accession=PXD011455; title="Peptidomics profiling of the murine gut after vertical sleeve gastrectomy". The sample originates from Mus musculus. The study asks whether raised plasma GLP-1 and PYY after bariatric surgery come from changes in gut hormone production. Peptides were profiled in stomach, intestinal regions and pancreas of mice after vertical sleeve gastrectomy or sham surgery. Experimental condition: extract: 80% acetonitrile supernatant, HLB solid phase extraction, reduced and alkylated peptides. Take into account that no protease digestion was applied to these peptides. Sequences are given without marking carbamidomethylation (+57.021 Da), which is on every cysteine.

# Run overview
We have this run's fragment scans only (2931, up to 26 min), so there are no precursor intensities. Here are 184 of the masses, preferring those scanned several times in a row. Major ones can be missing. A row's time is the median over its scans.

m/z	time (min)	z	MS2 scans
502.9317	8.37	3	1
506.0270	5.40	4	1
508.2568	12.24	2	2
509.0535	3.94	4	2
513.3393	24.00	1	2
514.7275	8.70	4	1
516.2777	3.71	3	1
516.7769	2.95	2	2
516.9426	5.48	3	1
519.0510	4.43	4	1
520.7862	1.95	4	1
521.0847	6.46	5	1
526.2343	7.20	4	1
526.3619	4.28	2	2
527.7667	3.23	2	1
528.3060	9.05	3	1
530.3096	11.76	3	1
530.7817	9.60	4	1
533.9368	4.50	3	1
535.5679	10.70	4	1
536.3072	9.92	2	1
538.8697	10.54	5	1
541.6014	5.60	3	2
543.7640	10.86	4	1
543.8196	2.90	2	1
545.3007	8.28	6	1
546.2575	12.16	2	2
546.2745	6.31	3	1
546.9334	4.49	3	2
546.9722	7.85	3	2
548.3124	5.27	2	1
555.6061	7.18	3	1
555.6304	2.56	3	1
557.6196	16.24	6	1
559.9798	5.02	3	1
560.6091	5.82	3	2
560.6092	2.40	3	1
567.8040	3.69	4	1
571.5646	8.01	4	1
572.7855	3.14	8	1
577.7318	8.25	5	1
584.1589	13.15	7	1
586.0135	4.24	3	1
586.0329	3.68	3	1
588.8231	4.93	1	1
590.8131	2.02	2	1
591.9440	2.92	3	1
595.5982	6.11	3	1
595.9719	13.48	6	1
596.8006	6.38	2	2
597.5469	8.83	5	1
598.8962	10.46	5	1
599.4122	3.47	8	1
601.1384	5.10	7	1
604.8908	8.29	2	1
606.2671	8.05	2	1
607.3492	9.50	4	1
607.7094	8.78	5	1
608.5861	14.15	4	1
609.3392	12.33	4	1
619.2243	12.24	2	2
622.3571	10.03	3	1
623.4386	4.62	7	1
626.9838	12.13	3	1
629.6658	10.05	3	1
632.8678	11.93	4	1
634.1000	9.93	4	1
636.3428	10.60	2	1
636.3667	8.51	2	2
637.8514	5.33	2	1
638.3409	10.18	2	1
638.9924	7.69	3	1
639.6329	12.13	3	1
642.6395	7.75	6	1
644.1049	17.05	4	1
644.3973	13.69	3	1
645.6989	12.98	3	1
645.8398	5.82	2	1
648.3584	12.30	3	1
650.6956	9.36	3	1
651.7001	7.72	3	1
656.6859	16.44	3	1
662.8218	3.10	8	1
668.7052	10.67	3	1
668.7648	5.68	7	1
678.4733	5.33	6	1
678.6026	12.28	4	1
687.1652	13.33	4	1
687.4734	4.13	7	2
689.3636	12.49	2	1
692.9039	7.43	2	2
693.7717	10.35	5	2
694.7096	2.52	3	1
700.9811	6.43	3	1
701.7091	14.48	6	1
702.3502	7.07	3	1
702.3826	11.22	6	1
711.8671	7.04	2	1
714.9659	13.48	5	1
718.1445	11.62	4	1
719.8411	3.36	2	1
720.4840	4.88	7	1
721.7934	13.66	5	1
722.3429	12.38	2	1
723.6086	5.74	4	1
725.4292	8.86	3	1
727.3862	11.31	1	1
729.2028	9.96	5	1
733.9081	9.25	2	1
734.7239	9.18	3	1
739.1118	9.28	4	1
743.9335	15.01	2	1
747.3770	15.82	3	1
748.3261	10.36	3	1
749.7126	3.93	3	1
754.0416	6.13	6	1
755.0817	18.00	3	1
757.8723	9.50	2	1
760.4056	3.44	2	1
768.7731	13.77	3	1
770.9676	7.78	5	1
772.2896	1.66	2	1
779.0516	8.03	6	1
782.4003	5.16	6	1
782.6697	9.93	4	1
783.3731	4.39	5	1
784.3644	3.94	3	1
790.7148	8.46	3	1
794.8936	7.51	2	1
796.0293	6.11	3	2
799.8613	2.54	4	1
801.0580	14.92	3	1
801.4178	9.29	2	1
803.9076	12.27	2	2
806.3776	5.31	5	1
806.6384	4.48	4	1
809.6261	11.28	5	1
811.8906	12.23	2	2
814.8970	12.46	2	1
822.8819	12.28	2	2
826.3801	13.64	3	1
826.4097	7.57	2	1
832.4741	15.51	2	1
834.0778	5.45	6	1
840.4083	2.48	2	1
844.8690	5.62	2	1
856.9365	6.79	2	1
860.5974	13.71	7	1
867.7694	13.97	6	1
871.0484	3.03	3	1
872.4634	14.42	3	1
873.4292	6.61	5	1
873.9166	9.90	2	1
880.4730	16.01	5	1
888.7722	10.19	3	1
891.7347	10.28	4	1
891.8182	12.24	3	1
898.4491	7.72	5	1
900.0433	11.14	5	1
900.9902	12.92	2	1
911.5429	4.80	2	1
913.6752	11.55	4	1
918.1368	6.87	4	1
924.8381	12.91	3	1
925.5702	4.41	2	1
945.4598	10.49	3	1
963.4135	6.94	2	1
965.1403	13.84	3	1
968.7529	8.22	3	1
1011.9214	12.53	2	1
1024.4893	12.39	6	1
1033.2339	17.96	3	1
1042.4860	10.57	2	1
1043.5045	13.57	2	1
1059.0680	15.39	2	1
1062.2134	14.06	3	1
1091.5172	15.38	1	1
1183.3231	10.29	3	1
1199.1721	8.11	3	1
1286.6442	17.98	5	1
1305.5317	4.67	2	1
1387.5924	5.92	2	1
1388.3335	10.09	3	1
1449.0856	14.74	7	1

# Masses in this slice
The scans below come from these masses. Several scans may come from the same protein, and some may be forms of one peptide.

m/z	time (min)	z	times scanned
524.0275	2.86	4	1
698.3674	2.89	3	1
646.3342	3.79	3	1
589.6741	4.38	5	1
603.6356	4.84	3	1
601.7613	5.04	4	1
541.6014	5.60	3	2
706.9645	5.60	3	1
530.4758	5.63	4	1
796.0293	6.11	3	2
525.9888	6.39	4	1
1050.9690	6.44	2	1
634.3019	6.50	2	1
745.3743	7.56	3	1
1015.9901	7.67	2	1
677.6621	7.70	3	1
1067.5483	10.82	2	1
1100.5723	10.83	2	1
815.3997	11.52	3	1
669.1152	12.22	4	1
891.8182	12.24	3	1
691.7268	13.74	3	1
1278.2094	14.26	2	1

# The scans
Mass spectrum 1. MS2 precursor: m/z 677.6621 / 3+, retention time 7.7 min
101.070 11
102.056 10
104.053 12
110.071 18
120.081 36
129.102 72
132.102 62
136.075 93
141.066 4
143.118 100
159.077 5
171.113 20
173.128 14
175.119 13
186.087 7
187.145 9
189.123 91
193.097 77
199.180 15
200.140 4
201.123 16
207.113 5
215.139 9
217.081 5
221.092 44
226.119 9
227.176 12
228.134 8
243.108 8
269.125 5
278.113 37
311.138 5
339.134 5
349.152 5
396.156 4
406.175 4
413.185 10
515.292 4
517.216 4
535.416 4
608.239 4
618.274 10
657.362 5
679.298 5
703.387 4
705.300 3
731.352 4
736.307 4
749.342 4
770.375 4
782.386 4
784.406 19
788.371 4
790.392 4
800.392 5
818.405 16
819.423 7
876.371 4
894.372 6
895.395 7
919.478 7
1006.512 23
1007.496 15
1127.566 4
What it could be:
1. GYGYGQGAGTLSTDKGESLGI (confidence 90%)
Source protein: Cysteine and glycine-rich protein 1 (Csrp1, P97315)
Peak annotations: 132.10 [y1], 189.12 [y2], 919.48 [y9], 1006.51 [y10], 221.09 [b2], 278.11 [b3], 171.11 [y2-H2O], 736.31 [b8-H2O], 894.37 [b10-H2O], 193.10 [a2], 141.07 [internal GT-H2O], 159.08 [internal GT], 173.13 [internal LS-CO], 186.09 [internal GQ], 187.15 [internal TL-CO], 201.12 [internal LS], 215.14 [internal TL], 217.08 [internal TD], 243.11 [internal GQG], 349.15 [internal YGQ], 406.18 [internal GYGQ], 101.07 [imm(Q)], 102.06 [imm(E)], 136.08 [imm(Y)]

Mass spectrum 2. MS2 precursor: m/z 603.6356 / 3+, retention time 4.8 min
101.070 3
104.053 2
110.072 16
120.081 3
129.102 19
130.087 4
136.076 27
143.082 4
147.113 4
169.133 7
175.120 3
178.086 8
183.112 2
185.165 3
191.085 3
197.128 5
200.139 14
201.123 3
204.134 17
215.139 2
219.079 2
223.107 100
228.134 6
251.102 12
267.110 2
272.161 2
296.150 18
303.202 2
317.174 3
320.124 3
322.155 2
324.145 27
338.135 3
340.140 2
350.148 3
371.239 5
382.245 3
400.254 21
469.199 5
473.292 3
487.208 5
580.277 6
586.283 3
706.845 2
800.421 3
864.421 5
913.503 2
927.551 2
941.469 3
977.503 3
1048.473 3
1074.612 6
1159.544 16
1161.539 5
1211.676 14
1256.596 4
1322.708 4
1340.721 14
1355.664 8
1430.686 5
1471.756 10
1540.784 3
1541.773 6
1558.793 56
What it could be:
1. SYSMEHFRWGKPVGK (confidence 99%)
Source protein: Pro-opiomelanocortin (Pomc, P01193)
Peak annotations: 147.11 [y1], 204.13 [y2], 303.20 [y3], 400.25 [y4], 927.55 [y8], 1074.61 [y9], 1211.68 [y10], 1340.72 [y11], 1471.76 [y12], 1558.79 [y13], 251.10 [b2], 338.14 [b3], 129.10 [y1-H2O], 130.09 [y1-NH3], 382.25 [y4-H2O], 1322.71 [y11-H2O], 1540.78 [y13-H2O], 1541.77 [y13-NH3], 320.12 [b3-H2O], 223.11 [a2], 169.13 [internal PV-CO], 191.09 [internal SM-CO], 197.13 [internal PV], 219.08 [internal SM], 267.11 [internal EH], 104.05 [imm(M)], 110.07 [imm(H)], 120.08 [imm(F)], 136.08 [imm(Y)]

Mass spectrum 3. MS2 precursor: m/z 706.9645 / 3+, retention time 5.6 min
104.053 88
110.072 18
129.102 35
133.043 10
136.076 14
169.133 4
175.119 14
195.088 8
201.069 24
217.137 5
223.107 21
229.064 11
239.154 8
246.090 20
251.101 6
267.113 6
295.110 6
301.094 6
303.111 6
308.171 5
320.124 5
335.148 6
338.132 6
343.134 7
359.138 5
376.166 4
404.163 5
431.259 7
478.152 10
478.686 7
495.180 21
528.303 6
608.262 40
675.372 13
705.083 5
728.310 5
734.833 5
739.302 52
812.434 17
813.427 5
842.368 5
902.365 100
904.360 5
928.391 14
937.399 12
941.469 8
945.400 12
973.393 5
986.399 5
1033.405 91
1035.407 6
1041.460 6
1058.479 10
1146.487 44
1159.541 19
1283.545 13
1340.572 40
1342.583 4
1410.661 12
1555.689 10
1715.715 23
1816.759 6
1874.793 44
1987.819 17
What it could be:
1. MNGTCSKGHLMYMLCCR (confidence 99%)
Source protein: a variant or close relative of Alpha-defensin 24 (Defa24, Q5G865)
Peak annotations: 175.12 [y1], 335.15 [y2], 495.18 [y3], 608.26 [y4], 739.30 [y5], 902.37 [y6], 1033.41 [y7], 1146.49 [y8], 1283.55 [y9], 1340.57 [y10], 734.83 [y11++], 1555.69 [y12], 1715.72 [y13], 1816.76 [y14], 937.40 [y15++], 1987.82 [y16], 246.09 [b2], 303.11 [b3], 404.16 [b4], 973.39 [b9], 478.15 [y3-NH3], 928.39 [y15-H2O++], 229.06 [b2-NH3], 478.69 [b9-NH3++], 376.17 [a4], 945.40 [a9], 195.09 [internal GH], 267.11 [internal MY-CO], 295.11 [internal MY], 308.17 [internal GHL], 104.05 [imm(M)], 110.07 [imm(H)], 133.04 [imm(C(cam))], 136.08 [imm(Y)]

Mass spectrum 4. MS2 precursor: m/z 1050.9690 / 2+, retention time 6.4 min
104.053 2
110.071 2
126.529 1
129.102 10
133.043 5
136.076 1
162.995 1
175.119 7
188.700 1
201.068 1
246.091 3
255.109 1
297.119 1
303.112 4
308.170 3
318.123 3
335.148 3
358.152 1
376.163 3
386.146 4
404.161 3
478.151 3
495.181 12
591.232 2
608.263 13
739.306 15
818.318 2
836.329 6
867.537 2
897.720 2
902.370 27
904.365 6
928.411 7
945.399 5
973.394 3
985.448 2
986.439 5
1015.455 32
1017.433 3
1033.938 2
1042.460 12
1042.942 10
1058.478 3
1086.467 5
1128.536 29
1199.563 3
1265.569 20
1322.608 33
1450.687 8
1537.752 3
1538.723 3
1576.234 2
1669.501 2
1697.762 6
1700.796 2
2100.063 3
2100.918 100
What it could be:
1. MNGTCSKGHLLYMLCCR (confidence 99%)
Source protein: Alpha-defensin 24 (Defa24, Q5G865)
Peak annotations: 175.12 [y1], 335.15 [y2], 495.18 [y3], 608.26 [y4], 739.31 [y5], 902.37 [y6], 1015.46 [y7], 1128.54 [y8], 1322.61 [y10], 1450.69 [y11], 1537.75 [y12], 1697.76 [y13], 928.41 [y15++], 985.45 [y16++], 246.09 [b2], 303.11 [b3], 404.16 [b4], 836.33 [b8], 973.39 [b9], 1086.47 [b10], 1199.56 [b11], 318.12 [y2-NH3], 478.15 [y3-NH3], 591.23 [y4-NH3], 386.15 [b4-H2O], 818.32 [b8-H2O], 376.16 [a4], 945.40 [a9], 1042.46 [parent-NH3++], 2100.92 [parent], 308.17 [internal GHL], 104.05 [imm(M)], 110.07 [imm(H)], 133.04 [imm(C(cam))], 136.08 [imm(Y)]

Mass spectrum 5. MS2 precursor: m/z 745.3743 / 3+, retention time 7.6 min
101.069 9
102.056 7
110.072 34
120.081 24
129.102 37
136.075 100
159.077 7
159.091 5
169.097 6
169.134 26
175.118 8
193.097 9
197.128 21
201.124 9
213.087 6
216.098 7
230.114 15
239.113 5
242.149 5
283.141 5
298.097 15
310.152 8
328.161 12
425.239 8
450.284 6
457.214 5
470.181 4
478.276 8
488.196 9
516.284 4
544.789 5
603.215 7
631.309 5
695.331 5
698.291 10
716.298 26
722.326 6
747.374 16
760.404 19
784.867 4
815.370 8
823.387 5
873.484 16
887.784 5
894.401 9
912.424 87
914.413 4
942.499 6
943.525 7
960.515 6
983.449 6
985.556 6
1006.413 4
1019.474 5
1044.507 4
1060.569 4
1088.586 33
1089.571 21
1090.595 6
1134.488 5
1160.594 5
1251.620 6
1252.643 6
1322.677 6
What it could be:
1. ILNHPGQISAGYAPVLDCHTA (confidence 99%)
Source protein: Elongation factor 1-alpha 1 (Eef1a1, P10126)
Peak annotations: 328.16 [y3], 488.20 [y4], 603.22 [y5], 716.30 [y6], 815.37 [y7], 912.42 [y8], 983.45 [y9], 478.28 [b4], 760.40 [b7], 873.48 [b8], 960.52 [b9], 516.28 [b10++], 1088.59 [b11], 544.79 [b11++], 1251.62 [b12], 1322.68 [b13], 310.15 [y3-H2O], 470.18 [y4-H2O], 698.29 [y6-H2O], 894.40 [y8-H2O], 942.50 [b9-H2O], 159.08 [internal SA], 169.10 [internal AP], 169.13 [internal PV-CO], 197.13 [internal PV], 201.12 [internal IS], 216.10 [internal SAG], 239.11 [internal HT], 242.15 [internal QI], 283.14 [internal PGQ], 298.10 [internal CH], 425.24 [internal PVLD], 722.33 [internal PVLDCH], 101.07 [imm(Q)], 110.07 [imm(H)], 136.08 [imm(Y)]

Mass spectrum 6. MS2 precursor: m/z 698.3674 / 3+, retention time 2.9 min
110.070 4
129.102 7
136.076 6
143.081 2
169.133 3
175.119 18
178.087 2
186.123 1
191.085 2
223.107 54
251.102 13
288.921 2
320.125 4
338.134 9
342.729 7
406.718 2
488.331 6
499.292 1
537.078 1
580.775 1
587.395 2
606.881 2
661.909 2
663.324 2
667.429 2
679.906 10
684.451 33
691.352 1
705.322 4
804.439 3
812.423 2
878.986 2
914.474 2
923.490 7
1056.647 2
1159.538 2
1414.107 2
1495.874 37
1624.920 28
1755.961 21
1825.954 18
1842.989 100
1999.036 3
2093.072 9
Compared with scan 2, the neutral mass is about 284.20 Da heavier. Shared peaks include scan 2's b2 and b3. Moved by the same mass: scan 2's y2 to 488.33 (y4 here), y3 to 587.40 (y5 here), y4 to 684.45 (y6 here), y10 to 1495.87 (y12 here), y11 to 1624.92 (y13 here).
What it could be:
1. SYSMEHFRWGKPVGKKR (confidence 99%)
Source protein: Pro-opiomelanocortin (Pomc, P01193)
Peak annotations: 175.12 [y1], 488.33 [y4], 587.40 [y5], 684.45 [y6], 342.73 [y6++], 679.91 [y11++], 1495.87 [y12], 1624.92 [y13], 1755.96 [y14], 1842.99 [y15], 251.10 [b2], 338.13 [b3], 705.32 [b11++], 667.43 [y6-NH3], 804.44 [y13-NH3++], 1825.95 [y15-NH3], 320.13 [b3-H2O], 223.11 [a2], 2093.07 [parent], 186.12 [internal GK], 110.07 [imm(H)], 136.08 [imm(Y)]

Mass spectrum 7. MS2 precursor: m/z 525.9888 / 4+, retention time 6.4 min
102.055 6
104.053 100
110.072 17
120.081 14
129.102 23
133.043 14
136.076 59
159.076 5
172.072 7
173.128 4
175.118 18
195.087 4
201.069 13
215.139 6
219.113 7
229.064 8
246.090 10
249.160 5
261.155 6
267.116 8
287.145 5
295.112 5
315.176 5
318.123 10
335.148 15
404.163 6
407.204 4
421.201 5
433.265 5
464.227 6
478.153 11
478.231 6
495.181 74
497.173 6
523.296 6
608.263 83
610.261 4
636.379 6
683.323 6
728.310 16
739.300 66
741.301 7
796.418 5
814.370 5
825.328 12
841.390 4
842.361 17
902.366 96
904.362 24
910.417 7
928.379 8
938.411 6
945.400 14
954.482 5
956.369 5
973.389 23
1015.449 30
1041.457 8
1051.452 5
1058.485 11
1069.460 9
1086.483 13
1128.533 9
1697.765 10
The same neutral mass as scan 4, in a different charge state and at about the same time. Recurring here: that scan's y2, y3, y4, y5, y6, y7, y8 and y13.
What it could be:
1. MNGTCSKGHLLYMLCCR (confidence 99%)
Source protein: Alpha-defensin 24 (Defa24, Q5G865)
Peak annotations: 175.12 [y1], 335.15 [y2], 495.18 [y3], 608.26 [y4], 739.30 [y5], 902.37 [y6], 1015.45 [y7], 1128.53 [y8], 1697.77 [y13], 246.09 [b2], 404.16 [b4], 973.39 [b9], 1086.48 [b10], 318.12 [y2-NH3], 478.15 [y3-NH3], 229.06 [b2-NH3], 956.37 [b9-NH3], 1069.46 [b10-NH3], 945.40 [a9], 1058.49 [a10], 159.08 [internal GT], 172.07 [internal NG], 195.09 [internal GH], 267.12 [internal YM-CO], 295.11 [internal YM], 104.05 [imm(M)], 110.07 [imm(H)], 133.04 [imm(C(cam))], 136.08 [imm(Y)]

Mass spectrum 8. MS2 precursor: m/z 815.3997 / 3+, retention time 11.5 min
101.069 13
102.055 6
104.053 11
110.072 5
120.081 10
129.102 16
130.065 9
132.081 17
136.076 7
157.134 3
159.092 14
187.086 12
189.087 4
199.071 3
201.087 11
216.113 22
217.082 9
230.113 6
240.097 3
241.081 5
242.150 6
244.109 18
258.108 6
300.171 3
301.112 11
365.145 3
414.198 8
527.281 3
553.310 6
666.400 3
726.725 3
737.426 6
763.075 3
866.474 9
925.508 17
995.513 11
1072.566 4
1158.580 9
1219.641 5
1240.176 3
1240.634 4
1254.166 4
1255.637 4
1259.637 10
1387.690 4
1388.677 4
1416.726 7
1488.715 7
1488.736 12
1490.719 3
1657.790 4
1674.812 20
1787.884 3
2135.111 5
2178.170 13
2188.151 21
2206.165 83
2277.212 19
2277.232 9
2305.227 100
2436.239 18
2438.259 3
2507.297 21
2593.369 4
What it could be:
1. GWGDQLIWTQTYEEALYRSK (confidence 98%)
Source protein: Anterior gradient protein 2 homolog (Agr2, O88312)
Peak annotations: 553.31 [y4], 666.40 [y5], 737.43 [y6], 866.47 [y7], 995.51 [y8], 1158.58 [y9], 1259.64 [y10], 1387.69 [y11], 1488.74 [y12], 1674.81 [y13], 1787.88 [y14], 244.11 [b2], 129.10 [y1-H2O], 1657.79 [y13-NH3], 216.11 [a2], 301.11 [internal GDQ], 414.20 [internal GDQL], 102.06 [imm(E)], 136.08 [imm(Y)], 159.09 [imm(W)]

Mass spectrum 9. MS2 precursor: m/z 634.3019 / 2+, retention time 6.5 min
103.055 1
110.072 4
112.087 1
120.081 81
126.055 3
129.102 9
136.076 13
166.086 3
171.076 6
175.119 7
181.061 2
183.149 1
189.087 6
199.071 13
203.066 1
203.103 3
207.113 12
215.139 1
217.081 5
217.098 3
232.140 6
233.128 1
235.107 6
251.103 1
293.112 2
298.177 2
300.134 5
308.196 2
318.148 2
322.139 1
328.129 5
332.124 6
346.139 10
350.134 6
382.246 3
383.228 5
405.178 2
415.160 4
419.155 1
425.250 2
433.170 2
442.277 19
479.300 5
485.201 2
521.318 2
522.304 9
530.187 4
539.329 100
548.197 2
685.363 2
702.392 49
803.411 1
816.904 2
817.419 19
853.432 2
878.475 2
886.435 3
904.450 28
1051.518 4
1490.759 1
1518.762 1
What it could be:
1. ESFSDYPPLGR (confidence 99%)
Source protein: Elongation factor 1-alpha 1 (Eef1a1, P10126)
Peak annotations: 175.12 [y1], 232.14 [y2], 442.28 [y4], 539.33 [y5], 702.39 [y6], 817.42 [y7], 904.45 [y8], 1051.52 [y9], 217.08 [b2], 425.25 [y4-NH3], 522.30 [y5-NH3], 685.36 [y6-NH3], 886.44 [y8-H2O], 199.07 [b2-H2O], 346.14 [b3-H2O], 433.17 [b4-H2O], 548.20 [b5-H2O], 189.09 [a2], 203.07 [internal SD], 207.11 [internal SF-CO], 217.10 [internal SF-H2O], 235.11 [internal SF], 308.20 [internal PPL], 322.14 [internal SFS], 332.12 [internal FSD-H2O], 350.13 [internal FSD], 112.09 [imm(R-NH3)], 120.08 [imm(F)], 136.08 [imm(Y)]

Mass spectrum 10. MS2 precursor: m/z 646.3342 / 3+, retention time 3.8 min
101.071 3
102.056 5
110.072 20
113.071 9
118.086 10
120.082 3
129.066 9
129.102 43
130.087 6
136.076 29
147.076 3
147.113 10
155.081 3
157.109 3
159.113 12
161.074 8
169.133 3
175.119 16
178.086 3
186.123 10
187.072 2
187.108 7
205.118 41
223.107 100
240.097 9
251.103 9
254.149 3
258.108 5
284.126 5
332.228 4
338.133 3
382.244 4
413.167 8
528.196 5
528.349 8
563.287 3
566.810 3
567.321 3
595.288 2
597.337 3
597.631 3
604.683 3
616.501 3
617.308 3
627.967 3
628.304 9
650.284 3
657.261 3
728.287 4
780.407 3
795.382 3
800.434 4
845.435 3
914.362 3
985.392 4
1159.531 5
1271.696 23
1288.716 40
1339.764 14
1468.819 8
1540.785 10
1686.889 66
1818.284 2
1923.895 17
Against scan 2, the neutral mass is about 128.10 Da heavier. Shared peaks include that scan's b2, b3 and y1. Shifted by that mass: scan 2's y2 to 332.23 (y3 here), y4 to 528.35 (y5 here), y10 to 1339.76 (y11 here), y11 to 1468.82 (y12 here), y13 to 1686.89 (y14 here).
What it could be:
1. SYSMEHFRWGKPVGKK (confidence 90%)
Source protein: Pro-opiomelanocortin (Pomc, P01193)
Peak annotations: 147.11 [y1], 332.23 [y3], 528.35 [y5], 1339.76 [y11], 1468.82 [y12], 800.43 [y13++], 1686.89 [y14], 251.10 [b2], 338.13 [b3], 129.10 [y1-H2O], 130.09 [y1-NH3], 223.11 [a2], 186.12 [internal GK], 254.15 [internal PVG], 382.24 [internal GKPV], 102.06 [imm(E)], 110.07 [imm(H)], 120.08 [imm(F)], 136.08 [imm(Y)]

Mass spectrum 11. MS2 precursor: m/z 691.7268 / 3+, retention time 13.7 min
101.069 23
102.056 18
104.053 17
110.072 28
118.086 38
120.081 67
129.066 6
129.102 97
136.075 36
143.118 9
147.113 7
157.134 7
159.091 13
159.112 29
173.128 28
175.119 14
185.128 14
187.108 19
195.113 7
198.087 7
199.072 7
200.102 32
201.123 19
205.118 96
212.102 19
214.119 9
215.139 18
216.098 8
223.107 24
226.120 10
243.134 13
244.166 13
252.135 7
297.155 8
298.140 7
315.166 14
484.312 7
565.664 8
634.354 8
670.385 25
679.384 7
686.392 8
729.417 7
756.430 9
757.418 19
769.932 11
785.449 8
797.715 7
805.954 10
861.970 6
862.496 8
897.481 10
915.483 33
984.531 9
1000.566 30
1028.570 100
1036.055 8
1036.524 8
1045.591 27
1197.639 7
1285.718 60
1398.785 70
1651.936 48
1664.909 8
What it could be:
1. SLARELSGTIKEILGTAQSV (confidence 99%)
Source protein: Large ribosomal subunit protein uL11 (Rpl12, P35979)
Peak annotations: 118.09 [y1], 205.12 [y2], 1045.59 [y10], 201.12 [b2], 670.39 [b6], 757.42 [b7], 915.48 [b9], 1028.57 [b10], 1285.72 [b12], 1398.79 [b13], 756.43 [b14++], 187.11 [y2-H2O], 315.17 [y3-H2O], 897.48 [b9-H2O], 634.35 [b12-H2O++], 1651.94 [b16-H2O], 862.50 [b17-NH3++], 173.13 [a2], 244.17 [a3], 157.13 [internal LA-CO], 185.13 [internal LA], 198.09 [internal QS-H2O], 200.10 [internal AQ], 215.14 [internal TI], 216.10 [internal QS], 243.13 [internal EL], 484.31 [internal IKEI], 102.06 [imm(E)]

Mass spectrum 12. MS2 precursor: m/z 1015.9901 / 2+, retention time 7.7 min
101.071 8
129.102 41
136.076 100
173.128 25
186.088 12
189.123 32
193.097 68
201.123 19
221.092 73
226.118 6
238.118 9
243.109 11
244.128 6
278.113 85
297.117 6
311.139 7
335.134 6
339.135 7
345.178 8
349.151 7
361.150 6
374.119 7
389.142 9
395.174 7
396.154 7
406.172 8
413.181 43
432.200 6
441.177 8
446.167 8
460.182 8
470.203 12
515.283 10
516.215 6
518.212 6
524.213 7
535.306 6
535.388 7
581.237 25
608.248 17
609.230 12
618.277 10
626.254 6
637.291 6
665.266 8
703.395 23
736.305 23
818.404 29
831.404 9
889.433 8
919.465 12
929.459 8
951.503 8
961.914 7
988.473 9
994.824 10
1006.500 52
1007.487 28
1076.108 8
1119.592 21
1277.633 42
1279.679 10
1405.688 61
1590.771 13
Same neutral mass as scan 1, at another charge and at about the same time. Recurring here: that scan's b2, b3, y2, y9 and y10.
What it could be:
1. GYGYGQGAGTLSTDKGESLGI (confidence 99%)
Source protein: Cysteine and glycine-rich protein 1 (Csrp1, P97315)
Peak annotations: 189.12 [y2], 703.40 [y7], 919.47 [y9], 1006.50 [y10], 1119.59 [y11], 1277.63 [y13], 1590.77 [y17], 221.09 [b2], 278.11 [b3], 441.18 [b4], 626.25 [b6], 608.25 [b6-H2O], 609.23 [b6-NH3], 665.27 [b7-H2O], 736.31 [b8-H2O], 193.10 [a2], 413.18 [a4], 1007.49 [parent-NH3++], 173.13 [internal LS-CO], 186.09 [internal GQ], 201.12 [internal LS], 243.11 [internal GQG], 244.13 [internal DK], 345.18 [internal TDK], 349.15 [internal YGQ], 406.17 [internal GYGQ], 101.07 [imm(Q)], 136.08 [imm(Y)]

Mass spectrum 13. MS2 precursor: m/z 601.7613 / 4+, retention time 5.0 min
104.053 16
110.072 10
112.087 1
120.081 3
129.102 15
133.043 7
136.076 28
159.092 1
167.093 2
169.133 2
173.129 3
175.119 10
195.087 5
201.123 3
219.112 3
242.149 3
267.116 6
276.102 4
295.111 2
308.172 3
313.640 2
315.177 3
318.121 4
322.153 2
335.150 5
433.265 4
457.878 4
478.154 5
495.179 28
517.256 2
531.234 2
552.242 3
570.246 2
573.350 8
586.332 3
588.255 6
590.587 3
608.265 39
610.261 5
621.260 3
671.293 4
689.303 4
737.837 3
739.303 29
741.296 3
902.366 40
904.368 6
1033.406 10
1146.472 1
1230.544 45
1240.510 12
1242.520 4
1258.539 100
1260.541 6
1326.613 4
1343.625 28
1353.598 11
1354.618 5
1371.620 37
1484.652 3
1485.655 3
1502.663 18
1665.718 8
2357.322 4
Relative to scan 3, the neutral mass is about 285.14 Da heavier. Shared peaks include scan 3's y1, y2, y3, y4, y5, y6 and y7. Shifted by that mass: that scan's b2 to 531.23 (b4 here), b3 to 588.26 (b5 here), b4 to 689.30 (b6 here), b9 to 1258.54 (b11 here).
What it could be:
1. ERMNGTCSKGHLMYMLCCR (confidence 99%)
Source protein: a variant or close relative of Alpha-defensin 24 (Defa24, Q5G865)
Peak annotations: 175.12 [y1], 335.15 [y2], 495.18 [y3], 608.27 [y4], 739.30 [y5], 902.37 [y6], 1033.41 [y7], 531.23 [b4], 588.26 [b5], 689.30 [b6], 1258.54 [b11], 1371.62 [b12], 457.88 [b12+++], 1502.66 [b13], 1665.72 [b14], 318.12 [y2-NH3], 478.15 [y3-NH3], 570.25 [b5-H2O], 671.29 [b6-H2O], 552.24 [b10-H2O++], 621.26 [b11-NH3++], 1484.65 [b13-H2O], 1230.54 [a11], 1343.63 [a12], 167.09 [internal GH-CO], 195.09 [internal GH], 267.12 [internal MY-CO], 295.11 [internal MY], 308.17 [internal GHL], 104.05 [imm(M)], 110.07 [imm(H)], 112.09 [imm(R-NH3)], 133.04 [imm(C(cam))], 136.08 [imm(Y)], 1485.66 [b13-H2O 13C]

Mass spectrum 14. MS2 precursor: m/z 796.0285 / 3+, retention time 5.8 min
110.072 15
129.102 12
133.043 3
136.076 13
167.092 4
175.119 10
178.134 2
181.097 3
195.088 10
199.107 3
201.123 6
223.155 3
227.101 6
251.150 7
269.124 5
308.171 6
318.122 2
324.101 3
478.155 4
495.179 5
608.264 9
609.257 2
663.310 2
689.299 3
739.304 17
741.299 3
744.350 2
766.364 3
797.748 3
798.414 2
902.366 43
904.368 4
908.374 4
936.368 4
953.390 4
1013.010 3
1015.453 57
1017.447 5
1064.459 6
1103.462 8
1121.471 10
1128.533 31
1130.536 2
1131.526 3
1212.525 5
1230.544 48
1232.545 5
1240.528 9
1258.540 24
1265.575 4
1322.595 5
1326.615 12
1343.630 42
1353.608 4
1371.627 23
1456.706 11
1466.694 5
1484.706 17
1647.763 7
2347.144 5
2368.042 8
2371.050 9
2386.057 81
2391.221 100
Compared with scan 7, this peptide measures about 285.14 Da heavier. The peaks in common include scan 7's y1, y3, y4, y5, y6, y7 and y8. Moved by the same mass: that scan's b4 to 689.30 (b6 here), b9 to 1258.54 (b11 here), b10 to 1371.63 (b12 here).
What it could be:
1. ERMNGTCSKGHLLYMLCCR (confidence 99%)
Source protein: Alpha-defensin 24 (Defa24, Q5G865)
Peak annotations: 175.12 [y1], 495.18 [y3], 608.26 [y4], 739.30 [y5], 902.37 [y6], 1015.45 [y7], 1128.53 [y8], 689.30 [b6], 936.37 [b8], 1064.46 [b9], 1121.47 [b10], 1258.54 [b11], 1371.63 [b12], 1484.71 [b13], 1647.76 [b14], 318.12 [y2-NH3], 478.16 [y3-NH3], 269.12 [b2-NH3], 1103.46 [b10-H2O], 1240.53 [b11-H2O], 1353.61 [b12-H2O], 1466.69 [b13-H2O], 908.37 [a8], 1230.54 [a11], 1343.63 [a12], 1456.71 [a13], 2386.06 [parent], 167.09 [internal GH-CO], 195.09 [internal GH], 223.16 [internal HL-CO], 251.15 [internal HL], 308.17 [internal GHL], 110.07 [imm(H)], 133.04 [imm(C(cam))], 136.08 [imm(Y)]

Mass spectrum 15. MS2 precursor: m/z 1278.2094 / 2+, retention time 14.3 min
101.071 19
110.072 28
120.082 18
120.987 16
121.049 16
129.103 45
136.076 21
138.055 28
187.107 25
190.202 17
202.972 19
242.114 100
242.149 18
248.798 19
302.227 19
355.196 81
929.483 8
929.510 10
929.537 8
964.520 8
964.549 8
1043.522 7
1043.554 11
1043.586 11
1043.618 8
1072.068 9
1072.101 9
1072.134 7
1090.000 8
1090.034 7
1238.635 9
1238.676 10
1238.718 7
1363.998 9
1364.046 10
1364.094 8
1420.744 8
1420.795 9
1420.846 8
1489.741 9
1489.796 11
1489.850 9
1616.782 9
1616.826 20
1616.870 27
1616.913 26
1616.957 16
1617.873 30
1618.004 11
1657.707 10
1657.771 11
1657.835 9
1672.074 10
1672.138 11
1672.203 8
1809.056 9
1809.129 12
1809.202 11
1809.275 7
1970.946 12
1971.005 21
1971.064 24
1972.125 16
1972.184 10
What it could be:
1. [Acetyl]-AQILPIRFQEHLQLQNLGINPA (confidence 90%)
Source protein: Clathrin heavy chain 1 (Cltc, Q68FD5)
Peak annotations: 187.11 [y2], 242.11 [b2], 355.20 [b3], 1238.68 [b10], 1616.87 [b13], 929.51 [b15++], 964.55 [b8-NH3], 101.07 [imm(Q)], 110.07 [imm(H)], 120.08 [imm(F)], 1617.87 [b13 13C]

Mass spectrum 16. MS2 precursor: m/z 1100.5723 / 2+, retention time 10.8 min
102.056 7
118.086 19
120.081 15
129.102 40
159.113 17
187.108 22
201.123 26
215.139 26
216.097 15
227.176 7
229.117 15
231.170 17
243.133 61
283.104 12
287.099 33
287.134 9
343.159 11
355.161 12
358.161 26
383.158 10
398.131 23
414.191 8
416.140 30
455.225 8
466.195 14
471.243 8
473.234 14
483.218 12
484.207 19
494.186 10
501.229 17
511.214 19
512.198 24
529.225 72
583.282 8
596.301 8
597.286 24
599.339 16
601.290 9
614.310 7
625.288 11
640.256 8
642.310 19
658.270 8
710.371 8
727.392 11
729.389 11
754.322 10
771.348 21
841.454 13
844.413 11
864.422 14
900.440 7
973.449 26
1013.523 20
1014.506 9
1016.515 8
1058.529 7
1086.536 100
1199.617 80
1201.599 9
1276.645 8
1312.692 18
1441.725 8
What it could be:
1. SVSQAQKDELILEGNDIELV (confidence 99%)
Source protein: Large ribosomal subunit protein uL6 (Rpl9, P51410)
Peak annotations: 118.09 [y1], 231.17 [y2], 187.11 [b2], 473.23 [b5], 601.29 [b6], 729.39 [b7], 844.41 [b8], 973.45 [b9], 1086.54 [b10], 1199.62 [b11], 1312.69 [b12], 1441.73 [b13], 864.42 [b16++], 455.23 [b5-H2O], 583.28 [b6-H2O], 159.11 [a2], 287.10 [internal GND], 287.13 [internal SQA], 343.16 [internal NDI], 358.16 [internal DEL], 416.14 [internal EGND], 471.24 [internal DELI], 501.23 [internal QKDE], 102.06 [imm(E)]

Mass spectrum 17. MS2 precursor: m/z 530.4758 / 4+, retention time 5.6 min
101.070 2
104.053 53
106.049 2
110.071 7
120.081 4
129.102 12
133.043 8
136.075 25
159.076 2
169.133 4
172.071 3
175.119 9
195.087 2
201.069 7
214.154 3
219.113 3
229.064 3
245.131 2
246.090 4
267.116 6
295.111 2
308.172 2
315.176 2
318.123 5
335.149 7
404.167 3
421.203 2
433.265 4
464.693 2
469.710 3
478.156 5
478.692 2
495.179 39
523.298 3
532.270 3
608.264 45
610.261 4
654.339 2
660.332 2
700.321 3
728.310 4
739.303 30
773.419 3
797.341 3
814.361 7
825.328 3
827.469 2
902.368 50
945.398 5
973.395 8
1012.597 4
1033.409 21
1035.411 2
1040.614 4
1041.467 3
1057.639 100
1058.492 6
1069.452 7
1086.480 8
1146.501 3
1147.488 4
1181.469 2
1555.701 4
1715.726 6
Same neutral mass as scan 3, in a different charge state and at about the same time. The peaks in common include scan 3's y3, y4, y5, y6, y7, y8, y12 and y13.
What it could be:
1. MNGTCSKGHLMYMLCCR (confidence 99%)
Source protein: a variant or close relative of Alpha-defensin 24 (Defa24, Q5G865)
Peak annotations: 175.12 [y1], 335.15 [y2], 495.18 [y3], 608.26 [y4], 739.30 [y5], 902.37 [y6], 1033.41 [y7], 1146.50 [y8], 1555.70 [y12], 1715.73 [y13], 246.09 [b2], 973.40 [b9], 1086.48 [b10], 318.12 [y2-NH3], 478.16 [y3-NH3], 229.06 [b2-NH3], 478.69 [b9-NH3++], 1069.45 [b10-NH3], 945.40 [a9], 1058.49 [a10], 159.08 [internal GT], 172.07 [internal NG], 195.09 [internal GH], 245.13 [internal LM], 267.12 [internal MY-CO], 295.11 [internal MY], 308.17 [internal GHL], 104.05 [imm(M)], 110.07 [imm(H)], 133.04 [imm(C(cam))], 136.08 [imm(Y)]

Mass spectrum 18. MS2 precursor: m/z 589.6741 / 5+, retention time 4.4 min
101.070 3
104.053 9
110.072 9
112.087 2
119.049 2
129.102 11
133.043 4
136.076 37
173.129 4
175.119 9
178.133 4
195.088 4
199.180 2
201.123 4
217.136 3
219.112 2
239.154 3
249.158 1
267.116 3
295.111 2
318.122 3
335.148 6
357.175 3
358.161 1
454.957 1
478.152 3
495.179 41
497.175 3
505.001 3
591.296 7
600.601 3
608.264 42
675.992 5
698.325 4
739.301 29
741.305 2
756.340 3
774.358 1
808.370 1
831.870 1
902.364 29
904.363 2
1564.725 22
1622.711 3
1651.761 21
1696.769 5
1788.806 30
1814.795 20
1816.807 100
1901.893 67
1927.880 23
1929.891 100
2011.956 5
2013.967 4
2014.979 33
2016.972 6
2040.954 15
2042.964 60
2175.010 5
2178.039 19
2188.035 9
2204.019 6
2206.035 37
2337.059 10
Against scan 14, the neutral mass is about 558.27 Da heavier. Recurring here: that scan's y1, y3, y4, y5 and y6. Moved by the same mass: scan 14's b11 to 1816.81 (b16 here), b12 to 1929.89 (b17 here), b13 to 2042.96 (b18 here), b14 to 2206.04 (b19 here).
What it could be:
1. GCKGRERMNGTCSKGHLLYMLCCR (confidence 90%)
Source protein: Alpha-defensin 24 (Defa24, Q5G865)
Peak annotations: 175.12 [y1], 335.15 [y2], 495.18 [y3], 608.26 [y4], 739.30 [y5], 902.36 [y6], 1816.81 [b16], 1929.89 [b17], 2042.96 [b18], 2206.04 [b19], 2337.06 [b20], 318.12 [y2-NH3], 478.15 [y3-NH3], 831.87 [b15-NH3++], 2188.04 [b19-H2O], 1788.81 [a16], 1901.89 [a17], 2014.98 [a18], 2178.04 [a19], 195.09 [internal GH], 267.12 [internal YM-CO], 295.11 [internal YM], 104.05 [imm(M)], 110.07 [imm(H)], 112.09 [imm(R-NH3)], 133.04 [imm(C(cam))], 136.08 [imm(Y)]

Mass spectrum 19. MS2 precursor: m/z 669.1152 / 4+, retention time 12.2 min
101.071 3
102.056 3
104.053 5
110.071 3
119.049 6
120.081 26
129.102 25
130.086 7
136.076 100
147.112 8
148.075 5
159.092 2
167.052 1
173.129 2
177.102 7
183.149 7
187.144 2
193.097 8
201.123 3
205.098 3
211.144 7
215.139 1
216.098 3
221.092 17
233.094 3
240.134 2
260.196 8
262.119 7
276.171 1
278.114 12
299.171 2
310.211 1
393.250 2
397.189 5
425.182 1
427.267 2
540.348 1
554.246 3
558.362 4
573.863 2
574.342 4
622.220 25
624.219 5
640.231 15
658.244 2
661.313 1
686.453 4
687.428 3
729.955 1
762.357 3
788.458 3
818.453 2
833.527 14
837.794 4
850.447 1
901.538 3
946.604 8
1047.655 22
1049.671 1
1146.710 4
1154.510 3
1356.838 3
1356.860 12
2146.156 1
What it could be:
1. YGGFMTSEKSQTPLVTLFKNAIIK (confidence 99%)
Source protein: Pro-opiomelanocortin (Pomc, P01193)
Peak annotations: 147.11 [y1], 260.20 [y2], 187.14 [y3++], 558.36 [y5], 686.45 [y6], 833.53 [y7], 946.60 [y8], 1047.66 [y9], 573.86 [y10++], 1356.86 [y12], 818.45 [y22+++], 221.09 [b2], 278.11 [b3], 425.18 [b4], 129.10 [y1-H2O], 130.09 [y1-NH3], 193.10 [a2], 397.19 [a4], 173.13 [internal VT-CO], 177.10 [internal GF-CO], 183.15 [internal PL-CO], 201.12 [internal VT], 205.10 [internal GF], 211.14 [internal PL], 215.14 [internal TL], 216.10 [internal SQ], 233.09 [internal MT], 262.12 [internal GGF], 276.17 [internal FK], 299.17 [internal NAI], 310.21 [internal PLV], 427.27 [internal KNAI], 101.07 [imm(Q)], 102.06 [imm(E)], 104.05 [imm(M)], 120.08 [imm(F)], 136.08 [imm(Y)]

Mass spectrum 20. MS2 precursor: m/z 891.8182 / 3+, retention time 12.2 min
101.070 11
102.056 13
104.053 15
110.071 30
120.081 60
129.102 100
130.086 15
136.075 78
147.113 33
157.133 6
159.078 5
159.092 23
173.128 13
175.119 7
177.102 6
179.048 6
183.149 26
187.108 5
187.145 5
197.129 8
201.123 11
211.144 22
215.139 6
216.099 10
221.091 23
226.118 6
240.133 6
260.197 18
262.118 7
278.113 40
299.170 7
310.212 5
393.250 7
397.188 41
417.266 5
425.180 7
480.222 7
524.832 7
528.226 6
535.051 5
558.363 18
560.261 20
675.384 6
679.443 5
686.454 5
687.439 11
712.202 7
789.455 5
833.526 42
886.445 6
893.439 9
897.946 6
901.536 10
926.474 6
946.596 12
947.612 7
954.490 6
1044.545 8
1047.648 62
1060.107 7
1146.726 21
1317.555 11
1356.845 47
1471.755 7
The same neutral mass as scan 19, at another charge and at about the same time. The peaks in common include scan 19's y2, y3++, y5, y6, y7, y8, y9 and y12.
What it could be:
1. YGGFMTSEKSQTPLVTLFKNAIIK (confidence 99%)
Source protein: Pro-opiomelanocortin (Pomc, P01193)
Peak annotations: 147.11 [y1], 260.20 [y2], 187.15 [y3++], 558.36 [y5], 686.45 [y6], 833.53 [y7], 417.27 [y7++], 946.60 [y8], 1047.65 [y9], 1146.73 [y10], 1356.85 [y12], 221.09 [b2], 278.11 [b3], 425.18 [b4], 1317.56 [b12], 129.10 [y1-H2O], 130.09 [y1-NH3], 397.19 [a4], 173.13 [internal VT-CO], 183.15 [internal PL-CO], 197.13 [internal TL-H2O], 201.12 [internal VT], 211.14 [internal PL], 215.14 [internal TL], 216.10 [internal SQ], 262.12 [internal GGF], 299.17 [internal NAI], 310.21 [internal PLV], 101.07 [imm(Q)], 102.06 [imm(E)], 104.05 [imm(M)], 120.08 [imm(F)], 136.08 [imm(Y)]

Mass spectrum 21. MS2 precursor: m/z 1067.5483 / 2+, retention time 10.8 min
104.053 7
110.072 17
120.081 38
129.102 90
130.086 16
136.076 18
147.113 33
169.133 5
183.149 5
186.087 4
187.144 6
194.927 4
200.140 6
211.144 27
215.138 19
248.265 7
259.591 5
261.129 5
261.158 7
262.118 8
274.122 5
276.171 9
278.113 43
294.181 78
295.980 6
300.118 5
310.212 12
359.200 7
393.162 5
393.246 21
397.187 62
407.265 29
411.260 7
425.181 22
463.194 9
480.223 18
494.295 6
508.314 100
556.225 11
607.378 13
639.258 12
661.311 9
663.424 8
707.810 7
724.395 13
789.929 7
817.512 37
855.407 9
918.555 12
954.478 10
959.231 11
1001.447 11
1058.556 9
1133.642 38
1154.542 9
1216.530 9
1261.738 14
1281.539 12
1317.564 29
Against scan 19, this peptide measures about 539.35 Da lighter. Shared peaks include scan 19's b3, b4 and y1. Shifted by that mass: that scan's y7 to 294.18 (y2 here), y8 to 407.27 (y3 here), y9 to 508.31 (y4 here), y12 to 817.51 (y7 here).
What it could be:
1. YGGFMTSEKSQTPLVTLFK (confidence 99%)
Source protein: Pro-opiomelanocortin (Pomc, P01193)
Peak annotations: 147.11 [y1], 294.18 [y2], 407.27 [y3], 508.31 [y4], 607.38 [y5], 817.51 [y7], 918.56 [y8], 1133.64 [y10], 1261.74 [y11], 789.93 [y14++], 278.11 [b3], 425.18 [b4], 556.23 [b5], 1001.45 [b9], 1216.53 [b11], 1317.56 [b12], 707.81 [b13++], 129.10 [y1-H2O], 130.09 [y1-NH3], 276.17 [y2-H2O], 639.26 [b6-H2O], 855.41 [b16-H2O++], 397.19 [a4], 1058.56 [parent-H2O++], 183.15 [internal PL-CO], 187.14 [internal TL-CO], 211.14 [internal PL], 215.14 [internal TL], 261.16 [internal LF], 262.12 [internal GGF], 310.21 [internal PLV], 411.26 [internal TPLV], 104.05 [imm(M)], 120.08 [imm(F)], 136.08 [imm(Y)]

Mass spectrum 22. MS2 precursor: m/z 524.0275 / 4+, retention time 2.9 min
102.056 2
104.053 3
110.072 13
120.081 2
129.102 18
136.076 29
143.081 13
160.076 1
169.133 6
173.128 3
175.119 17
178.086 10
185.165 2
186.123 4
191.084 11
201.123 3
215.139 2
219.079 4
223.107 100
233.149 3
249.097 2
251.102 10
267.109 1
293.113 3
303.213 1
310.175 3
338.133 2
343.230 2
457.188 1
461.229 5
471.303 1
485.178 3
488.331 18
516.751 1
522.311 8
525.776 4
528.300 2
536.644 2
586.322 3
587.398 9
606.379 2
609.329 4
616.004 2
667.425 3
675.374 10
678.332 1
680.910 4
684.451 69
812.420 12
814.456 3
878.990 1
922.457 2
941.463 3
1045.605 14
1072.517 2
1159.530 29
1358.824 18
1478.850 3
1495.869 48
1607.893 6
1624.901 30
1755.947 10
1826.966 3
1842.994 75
Same neutral mass as scan 6, at another charge and at about the same time. The peaks in common include scan 6's y1, y4, y5, y6, y12, y13, y14 and y15.
What it could be:
1. SYSMEHFRWGKPVGKKR (confidence 99%)
Source protein: Pro-opiomelanocortin (Pomc, P01193)
Peak annotations: 175.12 [y1], 303.21 [y2], 488.33 [y4], 587.40 [y5], 684.45 [y6], 606.38 [y10++], 1358.82 [y11], 1495.87 [y12], 1624.90 [y13], 1755.95 [y14], 1842.99 [y15], 251.10 [b2], 338.13 [b3], 471.30 [y4-NH3], 667.43 [y6-NH3], 1478.85 [y12-NH3], 1607.89 [y13-NH3], 223.11 [a2], 186.12 [internal GK], 191.08 [internal SM-CO], 219.08 [internal SM], 249.10 [internal EH-H2O], 267.11 [internal EH], 485.18 [internal SMEH], 528.30 [internal RWGK], 102.06 [imm(E)], 104.05 [imm(M)], 110.07 [imm(H)], 120.08 [imm(F)], 136.08 [imm(Y)]

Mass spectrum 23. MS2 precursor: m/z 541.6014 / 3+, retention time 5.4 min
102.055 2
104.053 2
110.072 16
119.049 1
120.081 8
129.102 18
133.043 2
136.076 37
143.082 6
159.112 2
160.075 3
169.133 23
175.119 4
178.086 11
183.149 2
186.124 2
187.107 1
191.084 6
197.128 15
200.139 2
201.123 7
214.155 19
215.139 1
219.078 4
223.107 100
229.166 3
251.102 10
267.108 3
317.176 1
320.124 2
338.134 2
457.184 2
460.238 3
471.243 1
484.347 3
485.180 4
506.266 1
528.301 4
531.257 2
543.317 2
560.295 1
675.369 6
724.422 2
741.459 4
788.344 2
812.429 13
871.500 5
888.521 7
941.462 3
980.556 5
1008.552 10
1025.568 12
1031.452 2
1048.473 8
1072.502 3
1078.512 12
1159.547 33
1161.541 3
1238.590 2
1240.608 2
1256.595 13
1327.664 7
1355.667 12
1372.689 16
Against scan 2, the neutral mass is about 186.10 Da lighter. The peaks in common include that scan's b2 and b3. Shifted by that mass: scan 2's y4 to 214.16 (y2 here), y9 to 888.52 (y7 here), y10 to 1025.57 (y8 here), y13 to 1372.69 (y11 here).
What it could be:
1. SYSMEHFRWGKPV-[Amidated] (confidence 99%)
Source protein: Pro-opiomelanocortin (Pomc, P01193)
Peak annotations: 214.16 [y2], 200.14 [y4++], 888.52 [y7], 1025.57 [y8], 1372.69 [y11], 251.10 [b2], 338.13 [b3], 724.42 [y6-NH3], 871.50 [y7-NH3], 1008.55 [y8-NH3], 1355.67 [y11-NH3], 320.12 [b3-H2O], 223.11 [a2], 186.12 [internal GK], 191.08 [internal SM-CO], 219.08 [internal SM], 267.11 [internal EH], 485.18 [internal SMEH], 528.30 [internal RWGK], 102.06 [imm(E)], 104.05 [imm(M)], 110.07 [imm(H)], 120.08 [imm(F)], 136.08 [imm(Y)]

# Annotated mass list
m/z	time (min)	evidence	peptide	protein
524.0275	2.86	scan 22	SYSMEHFRWGKPVGKKR	Pomc
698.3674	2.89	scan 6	SYSMEHFRWGKPVGKKR	Pomc
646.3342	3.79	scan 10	SYSMEHFRWGKPVGKK	Pomc
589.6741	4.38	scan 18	GCKGRERMNGTCSKGHLLYMLCCR	Defa24
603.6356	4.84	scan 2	SYSMEHFRWGKPVGK	Pomc
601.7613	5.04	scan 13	ERMNGTCSKGHLMYMLCCR	a variant or close relative of Defa24
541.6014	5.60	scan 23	SYSMEHFRWGKPV-[Amidated]	Pomc
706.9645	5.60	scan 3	MNGTCSKGHLMYMLCCR	a variant or close relative of Defa24
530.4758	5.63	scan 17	MNGTCSKGHLMYMLCCR	a variant or close relative of Defa24
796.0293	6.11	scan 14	ERMNGTCSKGHLLYMLCCR	Defa24
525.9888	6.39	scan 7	MNGTCSKGHLLYMLCCR	Defa24
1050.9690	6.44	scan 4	MNGTCSKGHLLYMLCCR	Defa24
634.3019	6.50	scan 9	ESFSDYPPLGR	Eef1a1
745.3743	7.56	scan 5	ILNHPGQISAGYAPVLDCHTA	Eef1a1
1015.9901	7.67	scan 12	GYGYGQGAGTLSTDKGESLGI	Csrp1
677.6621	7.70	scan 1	GYGYGQGAGTLSTDKGESLGI	Csrp1
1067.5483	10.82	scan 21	YGGFMTSEKSQTPLVTLFK	Pomc
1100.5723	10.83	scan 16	SVSQAQKDELILEGNDIELV	Rpl9
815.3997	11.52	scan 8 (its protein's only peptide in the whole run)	GWGDQLIWTQTYEEALYRSK	Agr2 (rests on one peptide)
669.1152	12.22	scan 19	YGGFMTSEKSQTPLVTLFKNAIIK	Pomc
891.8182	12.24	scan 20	YGGFMTSEKSQTPLVTLFKNAIIK	Pomc
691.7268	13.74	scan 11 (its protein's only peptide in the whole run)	SLARELSGTIKEILGTAQSV	Rpl12 (rests on one peptide)
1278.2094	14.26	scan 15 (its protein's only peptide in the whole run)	[Acetyl]-AQILPIRFQEHLQLQNLGINPA	Cltc (rests on one peptide)

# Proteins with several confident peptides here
- Scans 2, 6, 10, 19, 20, 21, 22 and 23: 6 peptides of Pro-opiomelanocortin (Pomc, P01193). These scans cover residues 124-140 and 205-228 of its 235 residues.
- Scans 3, 4, 7, 13, 14, 17 and 18: 5 peptides of Alpha-defensin 24 (Defa24, Q5G865) or of its close relatives.
- Scans 5 and 9: 2 peptides of Elongation factor 1-alpha 1 (Eef1a1, P10126). These scans cover residues 346-366 and 413-423 of its 462 residues.